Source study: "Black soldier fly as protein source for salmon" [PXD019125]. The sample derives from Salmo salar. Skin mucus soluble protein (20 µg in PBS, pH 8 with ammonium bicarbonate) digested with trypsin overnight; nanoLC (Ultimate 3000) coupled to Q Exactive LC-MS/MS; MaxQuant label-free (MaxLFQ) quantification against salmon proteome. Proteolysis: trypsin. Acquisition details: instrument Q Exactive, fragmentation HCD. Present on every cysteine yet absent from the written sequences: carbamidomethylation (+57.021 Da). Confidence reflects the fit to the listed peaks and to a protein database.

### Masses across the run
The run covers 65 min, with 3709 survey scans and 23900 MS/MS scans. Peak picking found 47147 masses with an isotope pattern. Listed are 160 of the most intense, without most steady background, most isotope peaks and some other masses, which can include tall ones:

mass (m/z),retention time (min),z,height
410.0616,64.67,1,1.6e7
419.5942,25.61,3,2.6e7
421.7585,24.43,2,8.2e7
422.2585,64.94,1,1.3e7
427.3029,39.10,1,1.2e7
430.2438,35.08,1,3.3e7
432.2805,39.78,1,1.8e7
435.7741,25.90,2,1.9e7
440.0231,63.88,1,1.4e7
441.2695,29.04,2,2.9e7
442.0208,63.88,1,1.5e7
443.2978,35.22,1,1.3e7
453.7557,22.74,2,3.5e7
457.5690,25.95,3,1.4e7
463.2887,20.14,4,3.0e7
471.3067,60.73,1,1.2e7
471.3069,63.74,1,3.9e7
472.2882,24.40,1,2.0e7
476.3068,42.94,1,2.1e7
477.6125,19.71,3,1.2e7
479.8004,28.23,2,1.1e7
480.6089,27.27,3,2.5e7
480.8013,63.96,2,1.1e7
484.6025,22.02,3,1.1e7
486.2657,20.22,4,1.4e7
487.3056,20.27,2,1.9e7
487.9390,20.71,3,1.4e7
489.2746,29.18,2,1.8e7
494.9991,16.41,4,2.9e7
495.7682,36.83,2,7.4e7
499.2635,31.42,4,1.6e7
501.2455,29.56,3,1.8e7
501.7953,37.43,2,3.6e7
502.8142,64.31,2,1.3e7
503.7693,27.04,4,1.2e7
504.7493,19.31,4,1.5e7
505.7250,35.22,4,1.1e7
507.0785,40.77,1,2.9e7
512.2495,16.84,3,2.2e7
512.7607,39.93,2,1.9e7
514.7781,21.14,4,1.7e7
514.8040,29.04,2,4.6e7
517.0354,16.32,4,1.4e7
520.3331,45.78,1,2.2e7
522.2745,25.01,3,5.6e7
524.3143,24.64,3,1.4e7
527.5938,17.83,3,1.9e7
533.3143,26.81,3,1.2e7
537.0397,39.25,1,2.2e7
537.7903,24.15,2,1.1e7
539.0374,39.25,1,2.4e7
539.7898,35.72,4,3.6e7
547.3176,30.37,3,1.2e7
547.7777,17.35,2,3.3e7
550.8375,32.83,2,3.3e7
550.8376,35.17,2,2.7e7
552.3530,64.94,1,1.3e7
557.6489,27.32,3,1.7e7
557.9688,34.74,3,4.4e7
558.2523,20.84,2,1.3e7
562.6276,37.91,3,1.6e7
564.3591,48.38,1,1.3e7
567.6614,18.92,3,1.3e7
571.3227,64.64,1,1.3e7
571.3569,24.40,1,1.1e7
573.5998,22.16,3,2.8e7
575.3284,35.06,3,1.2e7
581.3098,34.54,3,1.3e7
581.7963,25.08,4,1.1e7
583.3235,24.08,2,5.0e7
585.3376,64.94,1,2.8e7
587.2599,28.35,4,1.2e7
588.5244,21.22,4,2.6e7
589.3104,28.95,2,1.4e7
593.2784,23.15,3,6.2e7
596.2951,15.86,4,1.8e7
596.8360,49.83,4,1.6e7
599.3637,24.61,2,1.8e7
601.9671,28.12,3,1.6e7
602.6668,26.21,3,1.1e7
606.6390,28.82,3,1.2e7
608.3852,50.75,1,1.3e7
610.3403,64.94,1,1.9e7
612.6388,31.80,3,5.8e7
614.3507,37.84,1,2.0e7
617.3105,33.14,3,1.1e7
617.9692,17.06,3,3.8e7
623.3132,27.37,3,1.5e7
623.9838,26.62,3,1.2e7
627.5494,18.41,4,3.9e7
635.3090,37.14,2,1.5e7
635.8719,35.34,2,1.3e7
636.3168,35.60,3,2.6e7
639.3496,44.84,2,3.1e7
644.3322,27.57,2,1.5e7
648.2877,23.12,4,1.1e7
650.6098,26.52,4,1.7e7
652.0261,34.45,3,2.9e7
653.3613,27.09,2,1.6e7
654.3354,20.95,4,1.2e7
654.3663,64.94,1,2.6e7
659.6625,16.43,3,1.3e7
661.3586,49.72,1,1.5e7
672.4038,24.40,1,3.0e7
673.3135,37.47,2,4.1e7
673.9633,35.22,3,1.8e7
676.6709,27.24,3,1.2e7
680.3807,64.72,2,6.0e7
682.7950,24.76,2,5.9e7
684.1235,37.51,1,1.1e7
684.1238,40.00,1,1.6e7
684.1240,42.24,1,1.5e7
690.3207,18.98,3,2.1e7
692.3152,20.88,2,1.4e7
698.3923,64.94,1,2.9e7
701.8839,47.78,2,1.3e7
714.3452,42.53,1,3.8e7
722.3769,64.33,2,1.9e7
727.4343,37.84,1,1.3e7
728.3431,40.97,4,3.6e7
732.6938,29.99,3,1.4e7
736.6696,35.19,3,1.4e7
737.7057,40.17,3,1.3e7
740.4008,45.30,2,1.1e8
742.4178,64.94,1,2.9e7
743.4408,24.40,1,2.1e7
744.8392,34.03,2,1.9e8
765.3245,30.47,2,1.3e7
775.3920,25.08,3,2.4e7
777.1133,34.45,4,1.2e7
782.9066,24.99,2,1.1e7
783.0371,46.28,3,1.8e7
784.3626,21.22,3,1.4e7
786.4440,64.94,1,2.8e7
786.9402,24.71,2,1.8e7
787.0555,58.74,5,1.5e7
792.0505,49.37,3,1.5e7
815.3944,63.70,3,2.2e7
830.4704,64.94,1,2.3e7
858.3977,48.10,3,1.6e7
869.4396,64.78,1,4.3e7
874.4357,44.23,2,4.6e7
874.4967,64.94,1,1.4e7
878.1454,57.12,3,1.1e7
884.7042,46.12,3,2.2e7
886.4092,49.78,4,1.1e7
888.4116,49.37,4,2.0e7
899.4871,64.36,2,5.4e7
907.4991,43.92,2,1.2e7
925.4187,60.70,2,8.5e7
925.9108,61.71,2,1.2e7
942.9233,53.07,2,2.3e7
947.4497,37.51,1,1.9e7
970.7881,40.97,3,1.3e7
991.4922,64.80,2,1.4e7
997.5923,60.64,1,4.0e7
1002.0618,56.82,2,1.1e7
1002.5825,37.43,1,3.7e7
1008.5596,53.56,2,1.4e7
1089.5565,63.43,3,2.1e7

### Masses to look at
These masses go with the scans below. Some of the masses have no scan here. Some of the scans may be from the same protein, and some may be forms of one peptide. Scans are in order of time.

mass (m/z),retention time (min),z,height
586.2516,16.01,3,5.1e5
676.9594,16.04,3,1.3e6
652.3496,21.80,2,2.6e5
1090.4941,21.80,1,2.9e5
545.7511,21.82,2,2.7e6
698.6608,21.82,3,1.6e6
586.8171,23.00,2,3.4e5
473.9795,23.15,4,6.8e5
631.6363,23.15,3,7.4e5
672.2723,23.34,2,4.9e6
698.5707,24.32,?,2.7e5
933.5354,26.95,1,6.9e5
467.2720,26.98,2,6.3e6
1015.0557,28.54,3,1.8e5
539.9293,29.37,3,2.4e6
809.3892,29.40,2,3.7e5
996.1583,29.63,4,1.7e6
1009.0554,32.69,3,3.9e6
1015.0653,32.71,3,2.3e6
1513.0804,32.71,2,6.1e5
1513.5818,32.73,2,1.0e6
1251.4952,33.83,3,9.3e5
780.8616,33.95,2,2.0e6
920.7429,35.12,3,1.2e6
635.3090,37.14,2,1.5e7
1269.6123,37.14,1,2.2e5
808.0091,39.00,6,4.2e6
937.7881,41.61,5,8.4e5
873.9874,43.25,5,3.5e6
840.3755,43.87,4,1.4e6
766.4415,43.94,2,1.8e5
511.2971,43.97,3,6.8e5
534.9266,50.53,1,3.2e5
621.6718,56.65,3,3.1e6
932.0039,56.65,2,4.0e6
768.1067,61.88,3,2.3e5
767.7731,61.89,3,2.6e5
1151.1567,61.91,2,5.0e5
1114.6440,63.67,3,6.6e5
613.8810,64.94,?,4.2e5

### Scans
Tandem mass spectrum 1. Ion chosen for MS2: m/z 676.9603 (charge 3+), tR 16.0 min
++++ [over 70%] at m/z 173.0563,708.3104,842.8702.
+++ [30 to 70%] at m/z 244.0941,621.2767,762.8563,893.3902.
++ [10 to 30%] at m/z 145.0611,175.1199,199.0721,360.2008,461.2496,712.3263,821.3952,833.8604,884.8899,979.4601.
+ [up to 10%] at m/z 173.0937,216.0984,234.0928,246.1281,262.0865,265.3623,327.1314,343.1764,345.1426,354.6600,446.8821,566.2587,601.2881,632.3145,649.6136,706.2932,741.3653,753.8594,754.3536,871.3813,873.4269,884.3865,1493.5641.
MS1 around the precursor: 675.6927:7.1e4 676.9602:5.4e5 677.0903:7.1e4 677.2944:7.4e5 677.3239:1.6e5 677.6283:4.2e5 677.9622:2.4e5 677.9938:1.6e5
Interpreted peaks: 145.0611 [a2], 173.0563 [b2], 173.0937 [internal-AT], 175.1199 [y1], 216.0984 [a3], 234.0928 [internal-TC-CO], 244.0941 [b3], 262.0865 [internal-TC], 327.1314 [b4-H2O], 343.1764 [y4-NH3], 345.1426 [b4], 354.6600 [y7^2], 360.2008 [y4], 461.2496 [y5], 621.2767 [y6], 632.3145 [y12^2], 708.3104 [y7], 712.3263 [y13^2], 753.8594 [y14-H2O^2], 754.3536 [y14-NH3^2], 762.8563 [y14^2], 821.3952 [y8], 833.8604 [y15-H2O^2], 842.8702 [y15^2], 884.3865 [y16-H2O^2], 884.8899 [y16-NH3^2], 893.3902 [y16^2], 979.4601 [y10]
Peptide: DGATCTCRQGTLSCTGGAR - secure, 99%
From: Mucin-5AC (LOC106562293, A0ABM3CII3)

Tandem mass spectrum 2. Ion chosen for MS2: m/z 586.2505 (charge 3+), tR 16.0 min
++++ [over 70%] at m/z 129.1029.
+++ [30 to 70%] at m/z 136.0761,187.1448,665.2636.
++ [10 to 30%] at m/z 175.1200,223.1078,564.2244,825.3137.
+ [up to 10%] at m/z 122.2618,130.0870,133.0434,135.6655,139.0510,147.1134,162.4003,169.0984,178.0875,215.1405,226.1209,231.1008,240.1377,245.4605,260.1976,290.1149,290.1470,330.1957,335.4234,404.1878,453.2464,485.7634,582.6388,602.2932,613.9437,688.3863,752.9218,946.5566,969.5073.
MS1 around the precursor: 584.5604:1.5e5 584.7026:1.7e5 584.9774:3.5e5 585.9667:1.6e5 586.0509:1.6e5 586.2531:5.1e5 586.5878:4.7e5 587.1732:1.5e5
Interpreted peaks: 133.0434 [immonium C(cam)], 175.1200 [y1], 187.1448 [a2], 215.1405 [b2], 290.1470 [y2], 404.1878 [y3], 564.2244 [y4], 665.2636 [y5], 825.3137 [y6]
Peptide: TLKVDCNTCTCNDR - secure, 99%
From: Mucin-5AC (LOC106562293, A0ABM3CII3)

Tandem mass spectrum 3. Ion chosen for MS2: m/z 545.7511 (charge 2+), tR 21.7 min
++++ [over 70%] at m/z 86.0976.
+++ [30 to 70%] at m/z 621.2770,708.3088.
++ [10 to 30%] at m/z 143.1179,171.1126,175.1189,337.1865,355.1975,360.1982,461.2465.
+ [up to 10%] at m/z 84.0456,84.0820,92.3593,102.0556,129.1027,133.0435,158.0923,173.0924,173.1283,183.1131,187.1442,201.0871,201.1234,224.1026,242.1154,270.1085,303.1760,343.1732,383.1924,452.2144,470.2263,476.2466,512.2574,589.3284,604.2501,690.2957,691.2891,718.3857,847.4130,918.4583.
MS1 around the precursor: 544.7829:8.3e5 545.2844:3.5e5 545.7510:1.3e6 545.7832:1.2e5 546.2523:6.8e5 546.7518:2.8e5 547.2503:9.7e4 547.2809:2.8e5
Compared with scan 1, this peptide measures about 938.37 Da lighter. The peaks in common include that scan's y1, y4, y5, y6 and y7.
Interpreted peaks: 84.0456 [a1], 86.0976 [immonium L/I], 133.0435 [immonium C(cam)], 158.0923 [y1-NH3], 173.1283 [internal-LS-CO], 175.1189 [y1], 183.1131 [internal-LS-H2O], 201.1234 [internal-LS], 242.1154 [a3], 270.1085 [b3], 303.1760 [y3], 343.1732 [y4-NH3], 355.1975 [a4], 360.1982 [y4], 383.1924 [b4], 452.2144 [b5-H2O], 461.2465 [y5], 470.2263 [b5], 604.2501 [y6-NH3], 621.2770 [y6], 690.2957 [y7-H2O], 691.2891 [y7-NH3], 708.3088 [y7]
Peptide: (pyro)-QGTLSCTGGAR - secure, 99%
From: Mucin-5AC (LOC106562293, A0ABM3CII3)

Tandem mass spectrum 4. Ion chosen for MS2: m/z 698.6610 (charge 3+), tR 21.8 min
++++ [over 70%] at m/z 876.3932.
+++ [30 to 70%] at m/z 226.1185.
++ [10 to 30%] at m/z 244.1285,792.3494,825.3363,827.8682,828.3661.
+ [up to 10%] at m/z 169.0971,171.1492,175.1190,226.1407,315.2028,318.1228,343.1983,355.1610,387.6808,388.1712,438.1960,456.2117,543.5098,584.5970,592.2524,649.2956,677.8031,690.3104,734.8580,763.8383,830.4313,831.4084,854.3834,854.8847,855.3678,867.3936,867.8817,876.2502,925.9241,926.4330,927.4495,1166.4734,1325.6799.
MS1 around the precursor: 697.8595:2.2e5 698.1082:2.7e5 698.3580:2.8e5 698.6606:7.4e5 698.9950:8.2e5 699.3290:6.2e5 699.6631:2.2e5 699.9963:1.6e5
Interpreted peaks: 169.0971 [internal-PA], 175.1190 [y1], 226.1185 [b3-H2O], 244.1285 [b3], 315.2028 [a4], 318.1228 [y2-NH3], 343.1983 [b4], 355.1610 [internal-PAGE], 456.2117 [internal-PAGET], 592.2524 [y10^2], 690.3104 [y12-H2O^2], 763.8383 [y13^2], 792.3494 [y14^2], 825.3363 [y7], 827.8682 [y15^2], 828.3661 [y15^2 13C], 867.3936 [y16-H2O^2], 867.8817 [y16-NH3^2], 876.3932 [y16^2], 925.9241 [y17^2], 926.4330 [y17^2 13C], 1166.4734 [y10-NH3]
Peptide: GSVVPAGETISRDGATCTCR - probable, 90%
From: Mucin-5AC (LOC106562293, A0ABM3CII3)

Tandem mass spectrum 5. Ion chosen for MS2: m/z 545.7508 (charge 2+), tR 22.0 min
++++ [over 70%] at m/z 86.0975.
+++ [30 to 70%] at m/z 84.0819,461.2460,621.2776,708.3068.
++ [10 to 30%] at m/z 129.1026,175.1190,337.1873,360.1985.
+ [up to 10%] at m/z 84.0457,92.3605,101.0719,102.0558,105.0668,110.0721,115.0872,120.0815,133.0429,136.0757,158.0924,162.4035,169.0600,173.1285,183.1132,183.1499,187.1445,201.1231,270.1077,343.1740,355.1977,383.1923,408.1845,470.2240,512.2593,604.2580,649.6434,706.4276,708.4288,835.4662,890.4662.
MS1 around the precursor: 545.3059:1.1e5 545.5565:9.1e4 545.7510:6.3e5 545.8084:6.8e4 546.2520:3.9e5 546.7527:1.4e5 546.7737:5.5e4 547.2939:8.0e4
The same precursor as scan 3 and at about the same time. Shared peaks include that scan's b3, b4, b5, y1, y4, y5, y6 and y7.
Interpreted peaks: 84.0457 [a1], 86.0975 [immonium L/I], 101.0719 [immonium Q], 133.0429 [immonium C(cam)], 158.0924 [y1-NH3], 169.0600 [b2], 173.1285 [internal-LS-CO], 175.1190 [y1], 183.1132 [internal-LS-H2O], 201.1231 [internal-LS], 270.1077 [b3], 343.1740 [y4-NH3], 355.1977 [a4], 360.1985 [y4], 383.1923 [b4], 461.2460 [y5], 470.2240 [b5], 621.2776 [y6], 708.3068 [y7]
Peptide: (pyro)-QGTLSCTGGAR - secure, 99%
From: Mucin-5AC (LOC106562293, A0ABM3CII3)

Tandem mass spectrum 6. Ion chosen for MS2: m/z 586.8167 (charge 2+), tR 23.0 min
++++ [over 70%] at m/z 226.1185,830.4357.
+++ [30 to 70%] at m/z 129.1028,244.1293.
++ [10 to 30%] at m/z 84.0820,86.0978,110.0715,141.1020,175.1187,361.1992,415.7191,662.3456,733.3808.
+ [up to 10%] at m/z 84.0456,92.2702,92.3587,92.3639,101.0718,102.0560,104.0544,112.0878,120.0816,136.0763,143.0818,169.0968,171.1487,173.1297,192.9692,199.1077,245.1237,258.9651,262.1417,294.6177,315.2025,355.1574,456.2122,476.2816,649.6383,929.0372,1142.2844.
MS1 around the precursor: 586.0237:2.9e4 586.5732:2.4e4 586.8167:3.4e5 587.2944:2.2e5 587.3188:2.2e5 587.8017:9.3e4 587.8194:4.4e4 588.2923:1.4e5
Against scan 4, this peptide measures about 921.34 Da lighter. The peaks in common include scan 4's b3 and y1. Shifted by that mass, divided by the ion's charge: scan 4's y16^2 to 415.7191 (y8^2 here).
Interpreted peaks: 84.0456 [immonium E-H2O], 86.0978 [immonium L/I], 102.0560 [immonium E], 112.0878 [immonium R-NH3], 141.1020 [internal-PA-CO], 169.0968 [internal-PA], 175.1187 [y1], 226.1185 [b3-H2O], 244.1293 [b3], 245.1237 [y2-NH3], 415.7191 [y8^2], 476.2816 [y4], 662.3456 [y6], 733.3808 [y7], 830.4357 [y8]
Peptide: GSVVPAGETISR - secure, 99%
From: Mucin-5AC (LOC106562293, A0ABM3CII3)

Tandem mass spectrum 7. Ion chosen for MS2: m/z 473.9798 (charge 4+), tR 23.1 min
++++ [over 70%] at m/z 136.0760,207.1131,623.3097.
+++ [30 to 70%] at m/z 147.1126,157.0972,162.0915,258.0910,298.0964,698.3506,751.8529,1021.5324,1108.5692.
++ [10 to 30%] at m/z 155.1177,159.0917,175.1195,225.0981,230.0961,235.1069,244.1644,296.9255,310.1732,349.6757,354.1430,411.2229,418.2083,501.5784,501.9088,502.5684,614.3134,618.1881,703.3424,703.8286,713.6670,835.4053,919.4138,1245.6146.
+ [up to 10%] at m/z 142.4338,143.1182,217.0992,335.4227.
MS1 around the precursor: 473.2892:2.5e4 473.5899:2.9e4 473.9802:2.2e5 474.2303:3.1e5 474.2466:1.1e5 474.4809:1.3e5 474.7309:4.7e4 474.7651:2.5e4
Interpreted peaks: 136.0760 [immonium Y], 147.1126 [y1], 157.0972 [b2], 207.1131 [internal-FS-CO], 217.0992 [internal-FS-H2O], 225.0981 [internal-HS], 230.0961 [internal-PC-CO], 235.1069 [internal-FS], 258.0910 [internal-PC], 298.0964 [internal-CH], 310.1732 [y2], 354.1430 [internal-HSE], 411.2229 [y3], 501.5784 [y12^3], 501.9088 [y12^3 13C], 614.3134 [y10-H2O^2], 623.3097 [y5], 703.3424 [y11^2], 751.8529 [y12^2], 1021.5324 [y8], 1108.5692 [y9], 1245.6146 [y10]
Peptide: GVFSPCHSEIRPDTYK - secure, 99%
From: Mucin-5AC (LOC106562293, A0ABM3CII3)

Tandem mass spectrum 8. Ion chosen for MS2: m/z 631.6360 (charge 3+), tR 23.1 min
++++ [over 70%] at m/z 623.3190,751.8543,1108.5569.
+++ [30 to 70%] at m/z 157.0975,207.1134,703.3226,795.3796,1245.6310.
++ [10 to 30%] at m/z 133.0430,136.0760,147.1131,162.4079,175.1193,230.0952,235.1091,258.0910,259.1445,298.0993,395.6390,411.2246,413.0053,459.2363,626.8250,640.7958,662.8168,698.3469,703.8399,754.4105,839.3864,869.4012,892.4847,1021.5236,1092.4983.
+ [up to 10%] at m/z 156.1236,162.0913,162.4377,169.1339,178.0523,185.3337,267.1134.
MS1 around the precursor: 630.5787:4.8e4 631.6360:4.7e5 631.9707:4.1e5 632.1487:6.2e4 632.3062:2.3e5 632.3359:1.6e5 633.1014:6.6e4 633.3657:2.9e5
The same neutral mass as scan 7, in a different charge state and at about the same time. The peaks in common include scan 7's b2, y1, y3, y8, y9, y10 and y12^2.
Interpreted peaks: 133.0430 [immonium C(cam)], 136.0760 [immonium Y], 147.1131 [y1], 157.0975 [b2], 207.1134 [internal-FS-CO], 230.0952 [internal-PC-CO], 235.1091 [internal-FS], 258.0910 [internal-PC], 298.0993 [internal-CH], 411.2246 [y3], 623.3190 [y10^2], 703.3226 [y11^2], 751.8543 [y12^2], 795.3796 [y13^2], 892.4847 [y7], 1021.5236 [y8], 1108.5569 [y9], 1245.6310 [y10]
Peptide: GVFSPCHSEIRPDTYK - secure, 99%
From: Mucin-5AC (LOC106562293, A0ABM3CII3)

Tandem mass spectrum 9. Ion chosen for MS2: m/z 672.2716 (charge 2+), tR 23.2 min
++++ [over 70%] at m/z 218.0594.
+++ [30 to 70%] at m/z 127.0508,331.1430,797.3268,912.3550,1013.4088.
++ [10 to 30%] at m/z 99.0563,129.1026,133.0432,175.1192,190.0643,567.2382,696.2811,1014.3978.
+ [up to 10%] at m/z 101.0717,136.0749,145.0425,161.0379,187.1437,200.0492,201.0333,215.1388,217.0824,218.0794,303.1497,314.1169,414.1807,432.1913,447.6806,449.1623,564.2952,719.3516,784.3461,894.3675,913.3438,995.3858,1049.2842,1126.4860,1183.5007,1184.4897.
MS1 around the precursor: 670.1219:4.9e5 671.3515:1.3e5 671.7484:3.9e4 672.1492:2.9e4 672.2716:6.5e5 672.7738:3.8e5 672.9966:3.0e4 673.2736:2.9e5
Interpreted peaks: 133.0432 [a1], 175.1192 [y1], 187.1437 [internal-LT-CO], 190.0643 [a2], 200.0492 [b2-H2O], 215.1388 [internal-LT], 217.0824 [internal-TD], 218.0594 [b2], 303.1497 [a3], 331.1430 [b3], 414.1807 [b4-H2O], 432.1913 [b4], 447.6806 [y7-H2O^2], 449.1623 [y3-NH3], 567.2382 [y4], 696.2811 [y5], 797.3268 [y6], 912.3550 [y7], 995.3858 [y8-H2O], 1013.4088 [y8], 1126.4860 [y9], 1183.5007 [y10]
Peptide: CGLTDTETCMR - secure, 99%
From: Mucin-5AC (LOC106562293, A0ABM3CII3)

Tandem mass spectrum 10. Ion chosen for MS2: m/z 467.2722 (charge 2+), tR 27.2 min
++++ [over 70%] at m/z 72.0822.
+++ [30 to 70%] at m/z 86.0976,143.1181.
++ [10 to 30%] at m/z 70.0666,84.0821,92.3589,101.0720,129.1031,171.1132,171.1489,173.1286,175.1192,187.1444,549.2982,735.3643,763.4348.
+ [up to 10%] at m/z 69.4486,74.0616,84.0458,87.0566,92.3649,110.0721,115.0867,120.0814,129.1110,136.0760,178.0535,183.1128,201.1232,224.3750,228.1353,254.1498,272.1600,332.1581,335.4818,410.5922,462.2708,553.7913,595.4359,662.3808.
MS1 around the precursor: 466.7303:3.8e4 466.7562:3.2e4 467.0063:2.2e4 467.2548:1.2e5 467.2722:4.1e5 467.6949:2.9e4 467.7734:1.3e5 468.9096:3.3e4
Interpreted peaks: 72.0822 [immonium V], 86.0976 [immonium L/I], 143.1181 [a2], 171.1132 [b2], 173.1286 [internal-VT-CO], 175.1192 [y1], 183.1128 [internal-VT-H2O], 201.1232 [internal-VT], 254.1498 [b3-H2O], 272.1600 [b3], 332.1581 [y3-NH3], 462.2708 [y4], 549.2982 [y5], 662.3808 [y6], 763.4348 [y7]
Peptide: AVTLSLSSR - secure, 99%
From: Mucin-5AC (LOC106562293, A0ABM3CII3)

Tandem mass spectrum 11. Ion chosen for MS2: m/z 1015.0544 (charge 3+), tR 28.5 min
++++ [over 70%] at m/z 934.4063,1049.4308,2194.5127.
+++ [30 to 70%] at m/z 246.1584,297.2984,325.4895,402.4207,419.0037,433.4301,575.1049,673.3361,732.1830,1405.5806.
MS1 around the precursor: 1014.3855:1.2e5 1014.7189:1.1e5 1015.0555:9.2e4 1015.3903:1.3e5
Interpreted peaks: 246.1584 [y2], 673.3361 [y6], 934.4063 [y8], 1049.4308 [y9], 1405.5806 [y12]
Peptide: TCPYNM(ox)EYQECGSPCVDTCSNPEAR selected as M+2 - uncertain, 55%
From: Mucin-5AC (LOC106562293, A0ABM3CII3), if the peptide is right

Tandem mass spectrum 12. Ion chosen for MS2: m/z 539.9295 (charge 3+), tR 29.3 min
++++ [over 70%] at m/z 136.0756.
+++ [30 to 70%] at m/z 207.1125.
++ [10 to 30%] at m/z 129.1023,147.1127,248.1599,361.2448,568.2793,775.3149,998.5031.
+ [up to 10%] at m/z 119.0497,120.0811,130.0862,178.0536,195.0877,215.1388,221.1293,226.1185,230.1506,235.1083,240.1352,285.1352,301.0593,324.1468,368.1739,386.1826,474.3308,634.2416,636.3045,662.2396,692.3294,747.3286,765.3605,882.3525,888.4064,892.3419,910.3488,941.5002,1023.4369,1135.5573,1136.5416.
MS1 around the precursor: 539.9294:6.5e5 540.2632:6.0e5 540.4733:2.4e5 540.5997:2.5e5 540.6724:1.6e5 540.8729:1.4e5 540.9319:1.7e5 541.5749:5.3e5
Interpreted peaks: 120.0811 [immonium F], 129.1023 [y1-H2O], 130.0862 [y1-NH3], 136.0756 [immonium Y], 147.1127 [y1], 195.0877 [internal-HG], 207.1125 [a2], 215.1388 [internal-LT], 230.1506 [y2-H2O], 235.1083 [b2], 248.1599 [y2], 285.1352 [internal-FH], 361.2448 [y3], 368.1739 [internal-TFH-H2O], 386.1826 [internal-TFH], 474.3308 [y4], 568.2793 [y10^2], 692.3294 [y12^2], 765.3605 [y13-NH3^2], 998.5031 [y9], 1135.5573 [y10]
Peptide: AYTFHGGCSYILTK - secure, 99%
From: Mucin-5AC (LOC106562293, A0ABM3CII3)

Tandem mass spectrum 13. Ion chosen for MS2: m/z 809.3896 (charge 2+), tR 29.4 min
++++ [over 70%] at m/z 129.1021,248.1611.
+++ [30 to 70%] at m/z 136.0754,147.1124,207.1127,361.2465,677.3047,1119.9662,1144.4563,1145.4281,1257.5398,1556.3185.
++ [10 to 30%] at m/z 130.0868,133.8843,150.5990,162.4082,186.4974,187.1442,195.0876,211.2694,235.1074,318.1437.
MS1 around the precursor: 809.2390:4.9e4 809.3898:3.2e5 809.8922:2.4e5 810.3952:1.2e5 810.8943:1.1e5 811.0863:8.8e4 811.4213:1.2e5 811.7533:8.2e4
Same neutral mass as scan 12, in a different charge state and at about the same time. The peaks in common include scan 12's b2, y1, y2 and y3.
Interpreted peaks: 129.1021 [y1-H2O], 130.0868 [y1-NH3], 136.0754 [immonium Y], 147.1124 [y1], 195.0876 [internal-HG], 207.1127 [a2], 235.1074 [b2], 248.1611 [y2], 318.1437 [b3-H2O], 361.2465 [y3], 677.3047 [b6], 1144.4563 [b10], 1257.5398 [b11]
Peptide: AYTFHGGCSYILTK - probable, 90%
From: Mucin-5AC (LOC106562293, A0ABM3CII3)

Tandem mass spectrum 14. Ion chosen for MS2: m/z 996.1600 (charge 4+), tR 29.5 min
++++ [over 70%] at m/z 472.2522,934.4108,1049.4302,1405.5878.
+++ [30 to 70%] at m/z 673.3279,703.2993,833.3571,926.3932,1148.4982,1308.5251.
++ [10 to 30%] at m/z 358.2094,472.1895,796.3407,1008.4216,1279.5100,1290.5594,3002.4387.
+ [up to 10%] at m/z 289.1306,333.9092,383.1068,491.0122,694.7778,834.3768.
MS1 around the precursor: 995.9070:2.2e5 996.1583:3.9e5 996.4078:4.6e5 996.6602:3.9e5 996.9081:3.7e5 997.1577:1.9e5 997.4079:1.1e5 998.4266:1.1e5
Interpreted peaks: 358.2094 [b3], 472.1895 [internal-PCVD], 472.2522 [y4], 673.3279 [y6], 694.7778 [y12-NH3^2], 703.2993 [y12^2], 833.3571 [y7], 926.3932 [b14^2], 934.4108 [y8], 1049.4302 [y9], 1148.4982 [y10], 1279.5100 [b20-H2O^2], 1308.5251 [y11], 1405.5878 [y12]
Peptide: TKQFCYKTCPYNMEYQECGSPCVDTCSNPEAR selected as M+1 - probable, 85%
From: Mucin-5AC (LOC106562293, A0ABM3CII3)

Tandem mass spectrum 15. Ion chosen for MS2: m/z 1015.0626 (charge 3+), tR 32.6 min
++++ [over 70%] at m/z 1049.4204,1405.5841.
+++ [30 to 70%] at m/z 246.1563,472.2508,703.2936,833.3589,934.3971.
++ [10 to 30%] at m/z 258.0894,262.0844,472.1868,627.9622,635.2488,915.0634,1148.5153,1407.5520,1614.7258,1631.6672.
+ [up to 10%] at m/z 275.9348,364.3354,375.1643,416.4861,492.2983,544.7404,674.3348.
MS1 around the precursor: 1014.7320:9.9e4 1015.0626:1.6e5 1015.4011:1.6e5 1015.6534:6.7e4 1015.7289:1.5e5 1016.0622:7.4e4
Interpreted peaks: 246.1563 [y2], 258.0894 [internal-CP], 262.0844 [b2], 375.1643 [internal-PYN], 472.1868 [internal-PCVD], 472.2508 [y4], 703.2936 [y12^2], 833.3589 [y7], 934.3971 [y8], 1049.4204 [y9], 1148.5153 [y10], 1405.5841 [y12]
Peptide: TCPYNM(ox)EYQECGSPCVDTCSNPEAR selected as M+2 - probable, 85%
From: Mucin-5AC (LOC106562293, A0ABM3CII3)

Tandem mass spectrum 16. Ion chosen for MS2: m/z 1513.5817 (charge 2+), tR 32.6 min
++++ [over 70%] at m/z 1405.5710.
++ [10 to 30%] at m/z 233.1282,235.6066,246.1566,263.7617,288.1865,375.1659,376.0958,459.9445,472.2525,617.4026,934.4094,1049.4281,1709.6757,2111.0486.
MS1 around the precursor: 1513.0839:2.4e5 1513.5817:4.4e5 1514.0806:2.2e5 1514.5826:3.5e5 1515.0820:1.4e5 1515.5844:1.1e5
Interpreted peaks: 246.1566 [y2], 375.1659 [internal-PYN], 472.2525 [y4], 934.4094 [y8], 1049.4281 [y9], 1405.5710 [y12], 1709.6757 [y15]
Peptide: TCPYNMEYQECGSPCVDTCSNPEAR selected as M+1 - probable, 90%
From: Mucin-5AC (LOC106562293, A0ABM3CII3)

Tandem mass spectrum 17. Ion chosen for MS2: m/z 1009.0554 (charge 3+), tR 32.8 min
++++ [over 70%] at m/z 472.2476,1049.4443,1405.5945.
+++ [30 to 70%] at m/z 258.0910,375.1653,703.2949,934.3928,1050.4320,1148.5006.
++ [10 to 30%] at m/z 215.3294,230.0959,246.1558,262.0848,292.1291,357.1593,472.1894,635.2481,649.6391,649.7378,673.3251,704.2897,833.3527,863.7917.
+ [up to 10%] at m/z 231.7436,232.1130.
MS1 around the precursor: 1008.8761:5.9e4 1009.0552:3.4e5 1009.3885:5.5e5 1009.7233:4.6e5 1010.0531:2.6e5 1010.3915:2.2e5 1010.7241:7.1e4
Interpreted peaks: 230.0959 [internal-CP-CO], 246.1558 [y2], 258.0910 [internal-CP], 262.0848 [b2], 292.1291 [internal-YQ], 357.1593 [internal-PCV], 375.1653 [internal-PYN], 472.2476 [y4], 635.2481 [internal-PYNME], 673.3251 [y6], 703.2949 [y12^2], 833.3527 [y7], 934.3928 [y8], 1049.4443 [y9], 1148.5006 [y10], 1405.5945 [y12]
Peptide: TCPYNMEYQECGSPCVDTCSNPEAR - probable, 90%
From: Mucin-5AC (LOC106562293, A0ABM3CII3)

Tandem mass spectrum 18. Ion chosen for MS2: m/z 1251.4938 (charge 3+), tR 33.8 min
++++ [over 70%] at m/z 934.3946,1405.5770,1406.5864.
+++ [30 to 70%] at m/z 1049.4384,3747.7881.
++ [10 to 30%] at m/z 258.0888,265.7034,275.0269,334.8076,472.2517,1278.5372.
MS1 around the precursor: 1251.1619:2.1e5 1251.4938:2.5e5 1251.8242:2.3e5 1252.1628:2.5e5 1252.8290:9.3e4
Interpreted peaks: 258.0888 [internal-CP], 472.2517 [y4], 934.3946 [y8], 1049.4384 [y9], 1405.5770 [y12], 1406.5864 [y12 13C]
Peptide: QFCYKTCPYNMEYQECGSPCVDTCSNPEAR selected as M+1 - uncertain, 55%
From: Mucin-5AC (LOC106562293, A0ABM3CII3), if the peptide is right

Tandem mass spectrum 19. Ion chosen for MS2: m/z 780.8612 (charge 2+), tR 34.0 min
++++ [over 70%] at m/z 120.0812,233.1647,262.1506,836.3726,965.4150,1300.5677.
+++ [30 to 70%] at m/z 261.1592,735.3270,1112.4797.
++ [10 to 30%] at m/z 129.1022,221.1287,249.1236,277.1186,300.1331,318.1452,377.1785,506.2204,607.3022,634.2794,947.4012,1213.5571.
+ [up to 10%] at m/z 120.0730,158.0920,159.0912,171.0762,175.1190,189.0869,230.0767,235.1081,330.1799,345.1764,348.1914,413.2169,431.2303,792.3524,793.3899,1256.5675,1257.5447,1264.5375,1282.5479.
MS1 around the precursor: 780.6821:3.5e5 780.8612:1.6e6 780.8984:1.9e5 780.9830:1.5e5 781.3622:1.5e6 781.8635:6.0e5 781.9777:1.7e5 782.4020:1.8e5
Interpreted peaks: 120.0812 [immonium F], 158.0920 [y1-NH3], 171.0762 [internal-ST-H2O], 175.1190 [y1], 189.0869 [internal-ST], 221.1287 [internal-TF-CO], 233.1647 [a2], 235.1081 [internal-FS], 249.1236 [internal-TF], 261.1592 [b2], 262.1506 [y2], 277.1186 [internal-FE], 330.1799 [b3-H2O], 348.1914 [b3], 377.1785 [y3], 431.2303 [b4-H2O], 506.2204 [y4], 634.2794 [y5], 735.3270 [y6], 836.3726 [y7], 947.4012 [y8-H2O], 965.4150 [y8], 1112.4797 [y9], 1282.5479 [b11-NH3], 1300.5677 [y11]
Peptide: LFSTFETTQEDSR - secure, 99%
From: Mucin-5AC (LOC106562293, A0ABM3CII3)

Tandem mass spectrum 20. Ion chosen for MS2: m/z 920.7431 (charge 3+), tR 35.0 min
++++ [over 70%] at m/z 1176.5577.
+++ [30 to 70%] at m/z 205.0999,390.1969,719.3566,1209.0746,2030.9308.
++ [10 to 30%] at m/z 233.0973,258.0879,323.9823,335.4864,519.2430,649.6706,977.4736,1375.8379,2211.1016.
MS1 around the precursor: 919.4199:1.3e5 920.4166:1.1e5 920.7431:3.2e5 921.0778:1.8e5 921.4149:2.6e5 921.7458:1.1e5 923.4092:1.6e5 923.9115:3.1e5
Interpreted peaks: 205.0999 [a2], 233.0973 [b2], 390.1969 [y3], 519.2430 [y4], 719.3566 [y6], 1176.5577 [y10]
Peptide: TMSSCPDVKTSFENPCSLSIENEK - uncertain, 60%
From: Mucin-5AC (LOC106562293, A0ABM3CII3), if the peptide is right

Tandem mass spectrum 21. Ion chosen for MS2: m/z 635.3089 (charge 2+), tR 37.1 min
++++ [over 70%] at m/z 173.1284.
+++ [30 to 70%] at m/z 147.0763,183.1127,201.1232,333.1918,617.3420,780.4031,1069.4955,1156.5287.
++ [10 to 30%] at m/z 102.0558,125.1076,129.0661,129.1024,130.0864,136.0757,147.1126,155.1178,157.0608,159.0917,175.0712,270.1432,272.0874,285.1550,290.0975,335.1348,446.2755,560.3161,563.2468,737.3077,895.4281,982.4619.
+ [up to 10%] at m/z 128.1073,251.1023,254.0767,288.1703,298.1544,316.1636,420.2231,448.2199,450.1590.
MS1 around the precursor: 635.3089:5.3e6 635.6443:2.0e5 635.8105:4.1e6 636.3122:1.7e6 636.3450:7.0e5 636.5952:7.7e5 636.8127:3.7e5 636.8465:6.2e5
Interpreted peaks: 129.1024 [y1-H2O], 130.0864 [y1-NH3], 136.0757 [immonium Y], 147.0763 [internal-SS-CO], 147.1126 [y1], 157.0608 [internal-SS-H2O], 159.0917 [immonium W], 173.1284 [a2], 175.0712 [internal-SS], 183.1127 [b2-H2O], 201.1232 [b2], 270.1432 [b3-H2O], 272.0874 [internal-SSD-H2O], 285.1550 [internal-GNL], 290.0975 [internal-SSD], 316.1636 [y2-NH3], 333.1918 [y2], 335.1348 [internal-YGN], 446.2755 [y3], 448.2199 [y7^2], 450.1590 [internal-DYGN], 560.3161 [y4], 617.3420 [y5], 780.4031 [y6], 895.4281 [y7], 982.4619 [y8], 1069.4955 [y9], 1156.5287 [y10]
Peptide: LSSSDYGNLWK - secure, 99%
From: Mucin-5AC (LOC106562293, A0ABM3CII3)

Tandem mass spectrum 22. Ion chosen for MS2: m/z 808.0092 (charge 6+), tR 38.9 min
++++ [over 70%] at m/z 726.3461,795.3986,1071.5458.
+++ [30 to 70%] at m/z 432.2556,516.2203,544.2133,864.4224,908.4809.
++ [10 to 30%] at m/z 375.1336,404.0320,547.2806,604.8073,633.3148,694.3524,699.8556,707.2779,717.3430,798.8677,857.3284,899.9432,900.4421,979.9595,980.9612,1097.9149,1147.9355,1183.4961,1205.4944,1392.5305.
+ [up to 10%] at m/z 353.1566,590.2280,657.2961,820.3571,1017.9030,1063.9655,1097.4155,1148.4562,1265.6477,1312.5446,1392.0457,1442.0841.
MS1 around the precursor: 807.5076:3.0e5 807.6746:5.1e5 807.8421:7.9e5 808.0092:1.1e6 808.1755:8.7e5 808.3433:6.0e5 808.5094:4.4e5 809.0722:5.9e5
Interpreted peaks: 375.1336 [b3], 432.2556 [y3], 547.2806 [y4], 590.2280 [b5], 604.8073 [y9^2], 633.3148 [y10^2], 694.3524 [y5], 717.3430 [y12-H2O^2], 726.3461 [y12^2], 795.3986 [y6], 798.8677 [y13-H2O^2], 864.4224 [y14^2], 899.9432 [y15^2], 900.4421 [y15^2 13C], 908.4809 [y7], 979.9595 [y16^2], 1071.5458 [y8], 1392.0457 [b22^2]
Peptide: VDCNTCTCNDRQWQCTTHLCDGVCAIYGEGHYITFDEKR selected as M+3 - favoured, 75% / VDCNTCTCN(deam)DRQWQCTTHLCDGVCAIYGEGHYITFDEKR selected as M+2 - outside chance, 5%
A deamidated peptide is hard to tell from a heavier isotope of the unmodified one.
From: Mucin-5AC (LOC106562293, A0ABM3CII3)

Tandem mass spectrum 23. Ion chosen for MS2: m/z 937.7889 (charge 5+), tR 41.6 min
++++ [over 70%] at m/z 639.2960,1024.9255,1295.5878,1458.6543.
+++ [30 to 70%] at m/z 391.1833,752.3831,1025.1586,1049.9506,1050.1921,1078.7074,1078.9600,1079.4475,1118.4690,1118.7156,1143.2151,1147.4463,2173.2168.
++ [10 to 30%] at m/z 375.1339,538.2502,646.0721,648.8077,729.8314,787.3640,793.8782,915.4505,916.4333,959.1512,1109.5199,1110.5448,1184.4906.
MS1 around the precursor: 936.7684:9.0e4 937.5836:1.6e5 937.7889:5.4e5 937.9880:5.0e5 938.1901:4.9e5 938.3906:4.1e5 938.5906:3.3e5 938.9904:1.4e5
Interpreted peaks: 375.1339 [b3], 391.1833 [y3], 538.2502 [y4], 639.2960 [y5], 729.8314 [y12^2], 752.3831 [y6], 915.4505 [y7], 1109.5199 [y9], 1295.5878 [y11], 1458.6543 [y12]
Peptide: VDCNTCTCNDRQWQCTTHLCDGVCAIYGEGHYITFDEK selected as M+1 - uncertain, 55%
From: Mucin-5AC (LOC106562293, A0ABM3CII3), if the peptide is right

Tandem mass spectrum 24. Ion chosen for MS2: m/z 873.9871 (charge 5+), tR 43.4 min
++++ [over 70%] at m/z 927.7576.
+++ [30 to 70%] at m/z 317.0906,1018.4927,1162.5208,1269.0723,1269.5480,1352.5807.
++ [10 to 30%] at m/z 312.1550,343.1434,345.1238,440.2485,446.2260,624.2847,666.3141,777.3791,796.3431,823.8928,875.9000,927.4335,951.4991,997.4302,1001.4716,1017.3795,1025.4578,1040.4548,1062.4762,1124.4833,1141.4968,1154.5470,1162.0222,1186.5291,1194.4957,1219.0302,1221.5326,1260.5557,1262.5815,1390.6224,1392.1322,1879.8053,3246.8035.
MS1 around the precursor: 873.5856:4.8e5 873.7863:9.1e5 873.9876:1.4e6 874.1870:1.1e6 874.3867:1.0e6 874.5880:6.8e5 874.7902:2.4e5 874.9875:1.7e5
Interpreted peaks: 446.2260 [y4], 777.3791 [y7], 875.9000 [y14^2], 927.4335 [y23^3], 997.4302 [y16^2], 1162.0222 [y19^2], 1162.5208 [y19^2 13C], 1194.4957 [b11], 1260.5557 [y10], 1390.6224 [y23^2]
Peptide: TMSSCPDVKTSFENPCSLSIENEKYAQHWCSMLSDPK selected as M+2 - uncertain, 55%
From: Mucin-5AC (LOC106562293, A0ABM3CII3), if the peptide is right

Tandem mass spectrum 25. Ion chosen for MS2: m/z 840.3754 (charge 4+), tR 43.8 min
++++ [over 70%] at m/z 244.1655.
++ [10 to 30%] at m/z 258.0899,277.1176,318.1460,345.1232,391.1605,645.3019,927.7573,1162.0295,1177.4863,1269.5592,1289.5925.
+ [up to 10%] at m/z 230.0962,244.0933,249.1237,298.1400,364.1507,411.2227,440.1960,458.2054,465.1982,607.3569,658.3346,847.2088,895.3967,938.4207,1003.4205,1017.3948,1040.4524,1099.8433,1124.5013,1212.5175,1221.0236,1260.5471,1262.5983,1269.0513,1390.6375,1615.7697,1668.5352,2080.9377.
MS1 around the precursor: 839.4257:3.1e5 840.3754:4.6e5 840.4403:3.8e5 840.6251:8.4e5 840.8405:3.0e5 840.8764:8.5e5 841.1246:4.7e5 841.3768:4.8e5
Interpreted peaks: 244.1655 [y2], 318.1460 [b3-H2O], 345.1232 [internal-PCS], 364.1507 [internal-SFE], 391.1605 [internal-FEN], 458.2054 [internal-PCSL], 465.1982 [b4], 1162.0295 [y19^2], 1260.5471 [y10], 1390.6375 [y23^2], 2080.9377 [b18-H2O]
Peptide: TSFENPCSLSIENEKYAQHWCSMLSDPK - uncertain, 60%
From: Mucin-5AC (LOC106562293, A0ABM3CII3), if the peptide is right

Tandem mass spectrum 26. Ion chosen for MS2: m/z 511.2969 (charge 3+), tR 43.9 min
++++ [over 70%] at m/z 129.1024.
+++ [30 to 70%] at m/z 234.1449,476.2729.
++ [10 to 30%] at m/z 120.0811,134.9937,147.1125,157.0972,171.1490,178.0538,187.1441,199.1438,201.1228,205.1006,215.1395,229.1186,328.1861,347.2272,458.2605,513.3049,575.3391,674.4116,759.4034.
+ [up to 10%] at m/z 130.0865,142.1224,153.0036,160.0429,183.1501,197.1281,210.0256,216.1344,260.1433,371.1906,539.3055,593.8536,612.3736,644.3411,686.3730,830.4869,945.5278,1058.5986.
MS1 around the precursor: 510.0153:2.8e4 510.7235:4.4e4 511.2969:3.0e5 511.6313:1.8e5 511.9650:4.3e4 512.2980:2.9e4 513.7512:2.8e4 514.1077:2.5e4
Interpreted peaks: 129.1024 [y1-H2O], 130.0865 [y1-NH3], 147.1125 [y1], 157.0972 [internal-GV], 171.1490 [internal-VV-CO], 187.1441 [a2], 197.1281 [b2-H2O], 199.1438 [internal-VV], 201.1228 [internal-LS], 215.1395 [b2], 216.1344 [y2-H2O], 229.1186 [internal-LD], 234.1449 [y2], 260.1433 [internal-MK], 328.1861 [internal-VVE], 347.2272 [y3], 371.1906 [internal-DGVV], 458.2605 [y4-H2O], 476.2729 [y4], 575.3391 [y5], 593.8536 [y11^2], 674.4116 [y6], 759.4034 [b7], 830.4869 [y8], 945.5278 [y9], 1058.5986 [y10]
Peptide: ITMKLDGVVVELSK - secure, 99%
From: Mucin-5AC (LOC106562293, A0ABM3CII3)

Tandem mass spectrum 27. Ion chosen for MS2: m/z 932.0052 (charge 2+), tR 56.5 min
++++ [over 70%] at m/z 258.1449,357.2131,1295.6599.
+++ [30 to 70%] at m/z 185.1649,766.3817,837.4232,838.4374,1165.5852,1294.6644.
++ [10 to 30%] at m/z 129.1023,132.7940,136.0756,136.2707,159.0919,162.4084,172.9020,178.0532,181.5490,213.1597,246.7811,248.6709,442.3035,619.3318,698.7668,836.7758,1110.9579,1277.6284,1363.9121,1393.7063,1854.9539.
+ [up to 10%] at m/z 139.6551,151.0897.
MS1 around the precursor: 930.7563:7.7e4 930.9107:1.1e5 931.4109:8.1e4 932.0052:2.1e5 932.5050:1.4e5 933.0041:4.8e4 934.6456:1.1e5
Interpreted peaks: 129.1023 [y1-H2O], 159.0919 [immonium W], 185.1649 [a2], 213.1597 [b2], 258.1449 [internal-ISG], 357.2131 [b4], 619.3318 [y5], 766.3817 [y6], 837.4232 [y7], 1165.5852 [y11], 1277.6284 [y12-NH3], 1294.6644 [y12], 1393.7063 [y13]
Peptide: VISGLVEGTAVAFANTWK - probable, 90%
From: Mucin-5AC (LOC106562293, A0ABM3CII3)

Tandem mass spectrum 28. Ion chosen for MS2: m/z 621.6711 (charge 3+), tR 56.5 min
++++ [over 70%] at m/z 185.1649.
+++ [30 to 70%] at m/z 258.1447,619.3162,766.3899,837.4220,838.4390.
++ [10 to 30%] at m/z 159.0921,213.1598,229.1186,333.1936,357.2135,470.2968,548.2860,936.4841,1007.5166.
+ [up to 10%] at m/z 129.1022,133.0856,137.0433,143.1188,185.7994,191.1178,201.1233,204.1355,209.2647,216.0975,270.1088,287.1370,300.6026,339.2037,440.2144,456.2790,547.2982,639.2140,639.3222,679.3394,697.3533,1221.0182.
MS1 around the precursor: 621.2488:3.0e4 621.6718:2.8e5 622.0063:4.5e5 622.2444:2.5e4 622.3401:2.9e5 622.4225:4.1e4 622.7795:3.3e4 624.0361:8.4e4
Same neutral mass as scan 27, in a different charge state and at about the same time. Shared peaks include scan 27's b2, b4, y6 and y7.
Interpreted peaks: 129.1022 [y1-H2O], 159.0921 [immonium W], 185.1649 [a2], 201.1233 [internal-IS], 213.1598 [b2], 216.0975 [internal-NT], 229.1186 [internal-VE], 258.1447 [internal-ISG], 287.1370 [internal-ANT], 333.1936 [y2], 339.2037 [b4-H2O], 357.2135 [b4], 470.2968 [b5], 548.2860 [y4], 619.3162 [y5], 639.3222 [y12-NH3^2], 697.3533 [y13^2], 766.3899 [y6], 837.4220 [y7], 936.4841 [y8], 1007.5166 [y9]
Peptide: VISGLVEGTAVAFANTWK - secure, 99%
From: Mucin-5AC (LOC106562293, A0ABM3CII3)

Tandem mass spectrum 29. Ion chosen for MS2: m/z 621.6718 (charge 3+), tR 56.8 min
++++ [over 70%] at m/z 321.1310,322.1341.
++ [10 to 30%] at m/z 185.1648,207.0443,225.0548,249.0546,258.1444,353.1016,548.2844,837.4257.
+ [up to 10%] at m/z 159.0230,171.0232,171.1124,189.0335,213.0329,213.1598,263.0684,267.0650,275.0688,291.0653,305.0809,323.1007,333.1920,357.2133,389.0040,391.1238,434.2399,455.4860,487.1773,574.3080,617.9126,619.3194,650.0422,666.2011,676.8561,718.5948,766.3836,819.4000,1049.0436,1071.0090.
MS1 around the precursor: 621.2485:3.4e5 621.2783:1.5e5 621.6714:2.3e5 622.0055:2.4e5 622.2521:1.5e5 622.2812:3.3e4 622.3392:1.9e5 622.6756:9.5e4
The same precursor as scan 28 and at about the same time. The peaks in common include that scan's b2, b4, y2, y4, y5, y6 and y7.
Interpreted peaks: 185.1648 [a2], 213.1598 [b2], 258.1444 [internal-ISG], 333.1920 [y2], 357.2133 [b4], 434.2399 [y3], 548.2844 [y4], 619.3194 [y5], 766.3836 [y6], 837.4257 [y7]
Peptide: VISGLVEGTAVAFANTWK - probable, 90%
From: Mucin-5AC (LOC106562293, A0ABM3CII3)

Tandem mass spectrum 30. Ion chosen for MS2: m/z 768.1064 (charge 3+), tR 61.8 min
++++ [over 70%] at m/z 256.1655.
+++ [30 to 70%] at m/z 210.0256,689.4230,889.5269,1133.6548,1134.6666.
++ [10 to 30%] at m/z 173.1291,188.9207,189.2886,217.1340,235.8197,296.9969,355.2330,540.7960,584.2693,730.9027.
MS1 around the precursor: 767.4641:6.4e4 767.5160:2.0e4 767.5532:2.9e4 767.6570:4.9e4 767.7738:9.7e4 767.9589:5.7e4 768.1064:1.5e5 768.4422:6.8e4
Interpreted peaks: 256.1655 [b3], 355.2330 [b4], 689.4230 [y7], 889.5269 [y9], 1133.6548 [y11], 1134.6666 [y11 13C]
Peptide: GVVVVN(deam)GQTVTLPFSLSGVSIVK selected as M+1 - uncertain, 55%
From: Mucin-5AC (LOC106562293, A0ABM3CII3), if the peptide is right

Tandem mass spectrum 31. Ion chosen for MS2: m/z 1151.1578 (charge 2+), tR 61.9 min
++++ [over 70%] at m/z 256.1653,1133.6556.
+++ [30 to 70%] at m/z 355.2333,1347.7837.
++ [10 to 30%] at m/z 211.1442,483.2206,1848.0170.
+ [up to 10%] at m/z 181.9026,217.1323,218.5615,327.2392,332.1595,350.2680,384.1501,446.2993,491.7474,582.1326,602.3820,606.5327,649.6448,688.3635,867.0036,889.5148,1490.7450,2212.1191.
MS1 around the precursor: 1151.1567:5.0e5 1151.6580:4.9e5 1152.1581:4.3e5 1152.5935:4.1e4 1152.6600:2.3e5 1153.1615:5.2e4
Interpreted peaks: 211.1442 [internal-LP], 256.1653 [b3], 327.2392 [a4], 332.1595 [internal-PFS], 355.2333 [b4], 446.2993 [y4], 602.3820 [y6], 867.0036 [y17^2], 1133.6556 [y11], 1347.7837 [y13], 1848.0170 [y18]
Peptide: GVVVVN(deam)GQTVTLPFSLSGVSIVK - probable, 85%
From: Mucin-5AC (LOC106562293, A0ABM3CII3)

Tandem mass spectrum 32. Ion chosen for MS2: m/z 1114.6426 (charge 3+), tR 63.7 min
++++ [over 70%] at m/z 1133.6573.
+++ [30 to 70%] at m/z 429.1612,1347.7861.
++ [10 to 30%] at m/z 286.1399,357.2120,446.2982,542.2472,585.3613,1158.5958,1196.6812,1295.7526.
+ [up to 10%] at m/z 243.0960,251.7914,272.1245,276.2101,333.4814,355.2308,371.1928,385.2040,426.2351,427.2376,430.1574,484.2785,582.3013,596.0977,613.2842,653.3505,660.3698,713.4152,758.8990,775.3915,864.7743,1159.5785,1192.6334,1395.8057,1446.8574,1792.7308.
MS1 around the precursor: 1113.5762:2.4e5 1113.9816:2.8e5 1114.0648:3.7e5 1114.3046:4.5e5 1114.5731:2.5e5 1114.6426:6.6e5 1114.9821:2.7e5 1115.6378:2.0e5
Interpreted peaks: 272.1245 [internal-DGV], 286.1399 [b3], 357.2120 [a4], 371.1928 [internal-DGVV], 385.2040 [b4], 446.2982 [y4], 484.2785 [b5], 585.3613 [y6-NH3], 1133.6573 [y11], 1196.6812 [b12], 1295.7526 [b13], 1347.7861 [y13], 1446.8574 [y14]
Peptide: LDGVVVELSKGVVVVNGQTVTLPFSLSGVSIVK selected as M+2 - favoured, 70% / LDGVVVELSKGVVVVN(deam)GQTVTLPFSLSGVSIVK selected as M+1 - outside chance, 20%
A deamidated peptide is hard to tell from a heavier isotope of the unmodified one.
From: Mucin-5AC (LOC106562293, A0ABM3CII3)

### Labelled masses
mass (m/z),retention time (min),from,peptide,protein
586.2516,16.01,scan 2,TLKVDCNTCTCNDR,Mucin-5AC (A0ABM3CII3)
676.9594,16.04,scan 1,DGATCTCRQGTLSCTGGAR,Mucin-5AC (A0ABM3CII3)
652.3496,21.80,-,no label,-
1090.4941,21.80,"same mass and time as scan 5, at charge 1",(pyro)-QGTLSCTGGAR,Mucin-5AC (A0ABM3CII3)
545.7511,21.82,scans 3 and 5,(pyro)-QGTLSCTGGAR,Mucin-5AC (A0ABM3CII3)
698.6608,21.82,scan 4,GSVVPAGETISRDGATCTCR,Mucin-5AC (A0ABM3CII3)
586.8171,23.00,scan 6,GSVVPAGETISR,Mucin-5AC (A0ABM3CII3)
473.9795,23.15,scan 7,GVFSPCHSEIRPDTYK,Mucin-5AC (A0ABM3CII3)
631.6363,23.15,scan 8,GVFSPCHSEIRPDTYK,Mucin-5AC (A0ABM3CII3)
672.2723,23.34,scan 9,CGLTDTETCMR,Mucin-5AC (A0ABM3CII3)
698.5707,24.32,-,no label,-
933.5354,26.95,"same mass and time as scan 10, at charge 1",AVTLSLSSR,Mucin-5AC (A0ABM3CII3)
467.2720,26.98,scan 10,AVTLSLSSR,Mucin-5AC (A0ABM3CII3)
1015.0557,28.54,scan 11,TCPYNM(ox)EYQECGSPCVDTCSNPEAR selected as M+2 (uncertain),"Mucin-5AC (A0ABM3CII3), if the peptide is right"
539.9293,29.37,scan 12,AYTFHGGCSYILTK,Mucin-5AC (A0ABM3CII3)
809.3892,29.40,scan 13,AYTFHGGCSYILTK,Mucin-5AC (A0ABM3CII3)
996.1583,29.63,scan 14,TKQFCYKTCPYNMEYQECGSPCVDTCSNPEAR selected as M+1,Mucin-5AC (A0ABM3CII3)
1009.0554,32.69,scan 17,TCPYNMEYQECGSPCVDTCSNPEAR,Mucin-5AC (A0ABM3CII3)
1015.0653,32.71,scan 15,TCPYNM(ox)EYQECGSPCVDTCSNPEAR selected as M+2,Mucin-5AC (A0ABM3CII3)
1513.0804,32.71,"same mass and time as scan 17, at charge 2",TCPYNMEYQECGSPCVDTCSNPEAR,Mucin-5AC (A0ABM3CII3)
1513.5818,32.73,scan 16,TCPYNMEYQECGSPCVDTCSNPEAR selected as M+1,Mucin-5AC (A0ABM3CII3)
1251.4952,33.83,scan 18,QFCYKTCPYNMEYQECGSPCVDTCSNPEAR selected as M+1 (uncertain),"Mucin-5AC (A0ABM3CII3), if the peptide is right"
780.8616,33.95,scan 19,LFSTFETTQEDSR,Mucin-5AC (A0ABM3CII3)
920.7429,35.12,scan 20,TMSSCPDVKTSFENPCSLSIENEK (uncertain),"Mucin-5AC (A0ABM3CII3), if the peptide is right"
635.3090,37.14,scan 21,LSSSDYGNLWK,Mucin-5AC (A0ABM3CII3)
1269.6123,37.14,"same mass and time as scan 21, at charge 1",LSSSDYGNLWK,Mucin-5AC (A0ABM3CII3)
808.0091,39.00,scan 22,VDCNTCTCNDRQWQCTTHLCDGVCAIYGEGHYITFDEKR selected as M+3 (uncertain),Mucin-5AC (A0ABM3CII3)
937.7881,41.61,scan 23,VDCNTCTCNDRQWQCTTHLCDGVCAIYGEGHYITFDEK selected as M+1 (uncertain),"Mucin-5AC (A0ABM3CII3), if the peptide is right"
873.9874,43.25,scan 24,TMSSCPDVKTSFENPCSLSIENEKYAQHWCSMLSDPK selected as M+2 (uncertain),"Mucin-5AC (A0ABM3CII3), if the peptide is right"
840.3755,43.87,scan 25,TSFENPCSLSIENEKYAQHWCSMLSDPK (uncertain),"Mucin-5AC (A0ABM3CII3), if the peptide is right"
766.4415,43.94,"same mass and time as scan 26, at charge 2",ITMKLDGVVVELSK,Mucin-5AC (A0ABM3CII3)
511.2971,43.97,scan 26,ITMKLDGVVVELSK,Mucin-5AC (A0ABM3CII3)
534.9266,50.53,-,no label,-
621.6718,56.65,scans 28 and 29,VISGLVEGTAVAFANTWK,Mucin-5AC (A0ABM3CII3)
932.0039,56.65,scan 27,VISGLVEGTAVAFANTWK,Mucin-5AC (A0ABM3CII3)
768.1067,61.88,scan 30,GVVVVN(deam)GQTVTLPFSLSGVSIVK selected as M+1 (uncertain),"Mucin-5AC (A0ABM3CII3), if the peptide is right"
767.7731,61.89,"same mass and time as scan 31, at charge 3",GVVVVN(deam)GQTVTLPFSLSGVSIVK,Mucin-5AC (A0ABM3CII3)
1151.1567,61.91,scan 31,GVVVVN(deam)GQTVTLPFSLSGVSIVK,Mucin-5AC (A0ABM3CII3)
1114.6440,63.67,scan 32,LDGVVVELSKGVVVVNGQTVTLPFSLSGVSIVK selected as M+2 (uncertain),Mucin-5AC (A0ABM3CII3)
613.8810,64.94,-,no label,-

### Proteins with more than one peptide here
- Scans 1, 2, 3, 4, 5, 6, 7, 8, 9, 10, 12, 13, 14, 15, 16, 17, 19, 21, 22, 26, 27, 28, 29, 31 and 32: 18 peptides of Mucin-5AC (LOC106562293, A0ABM3CII3). These scans cover residues 111-147, 205-215, 304-335, 423-436, 452-471, 558-575, 613-628, 740-783 and 862-903 of its 1259 residues. Scans 11, 18, 20, 23, 24, 25 and 30 may belong here too.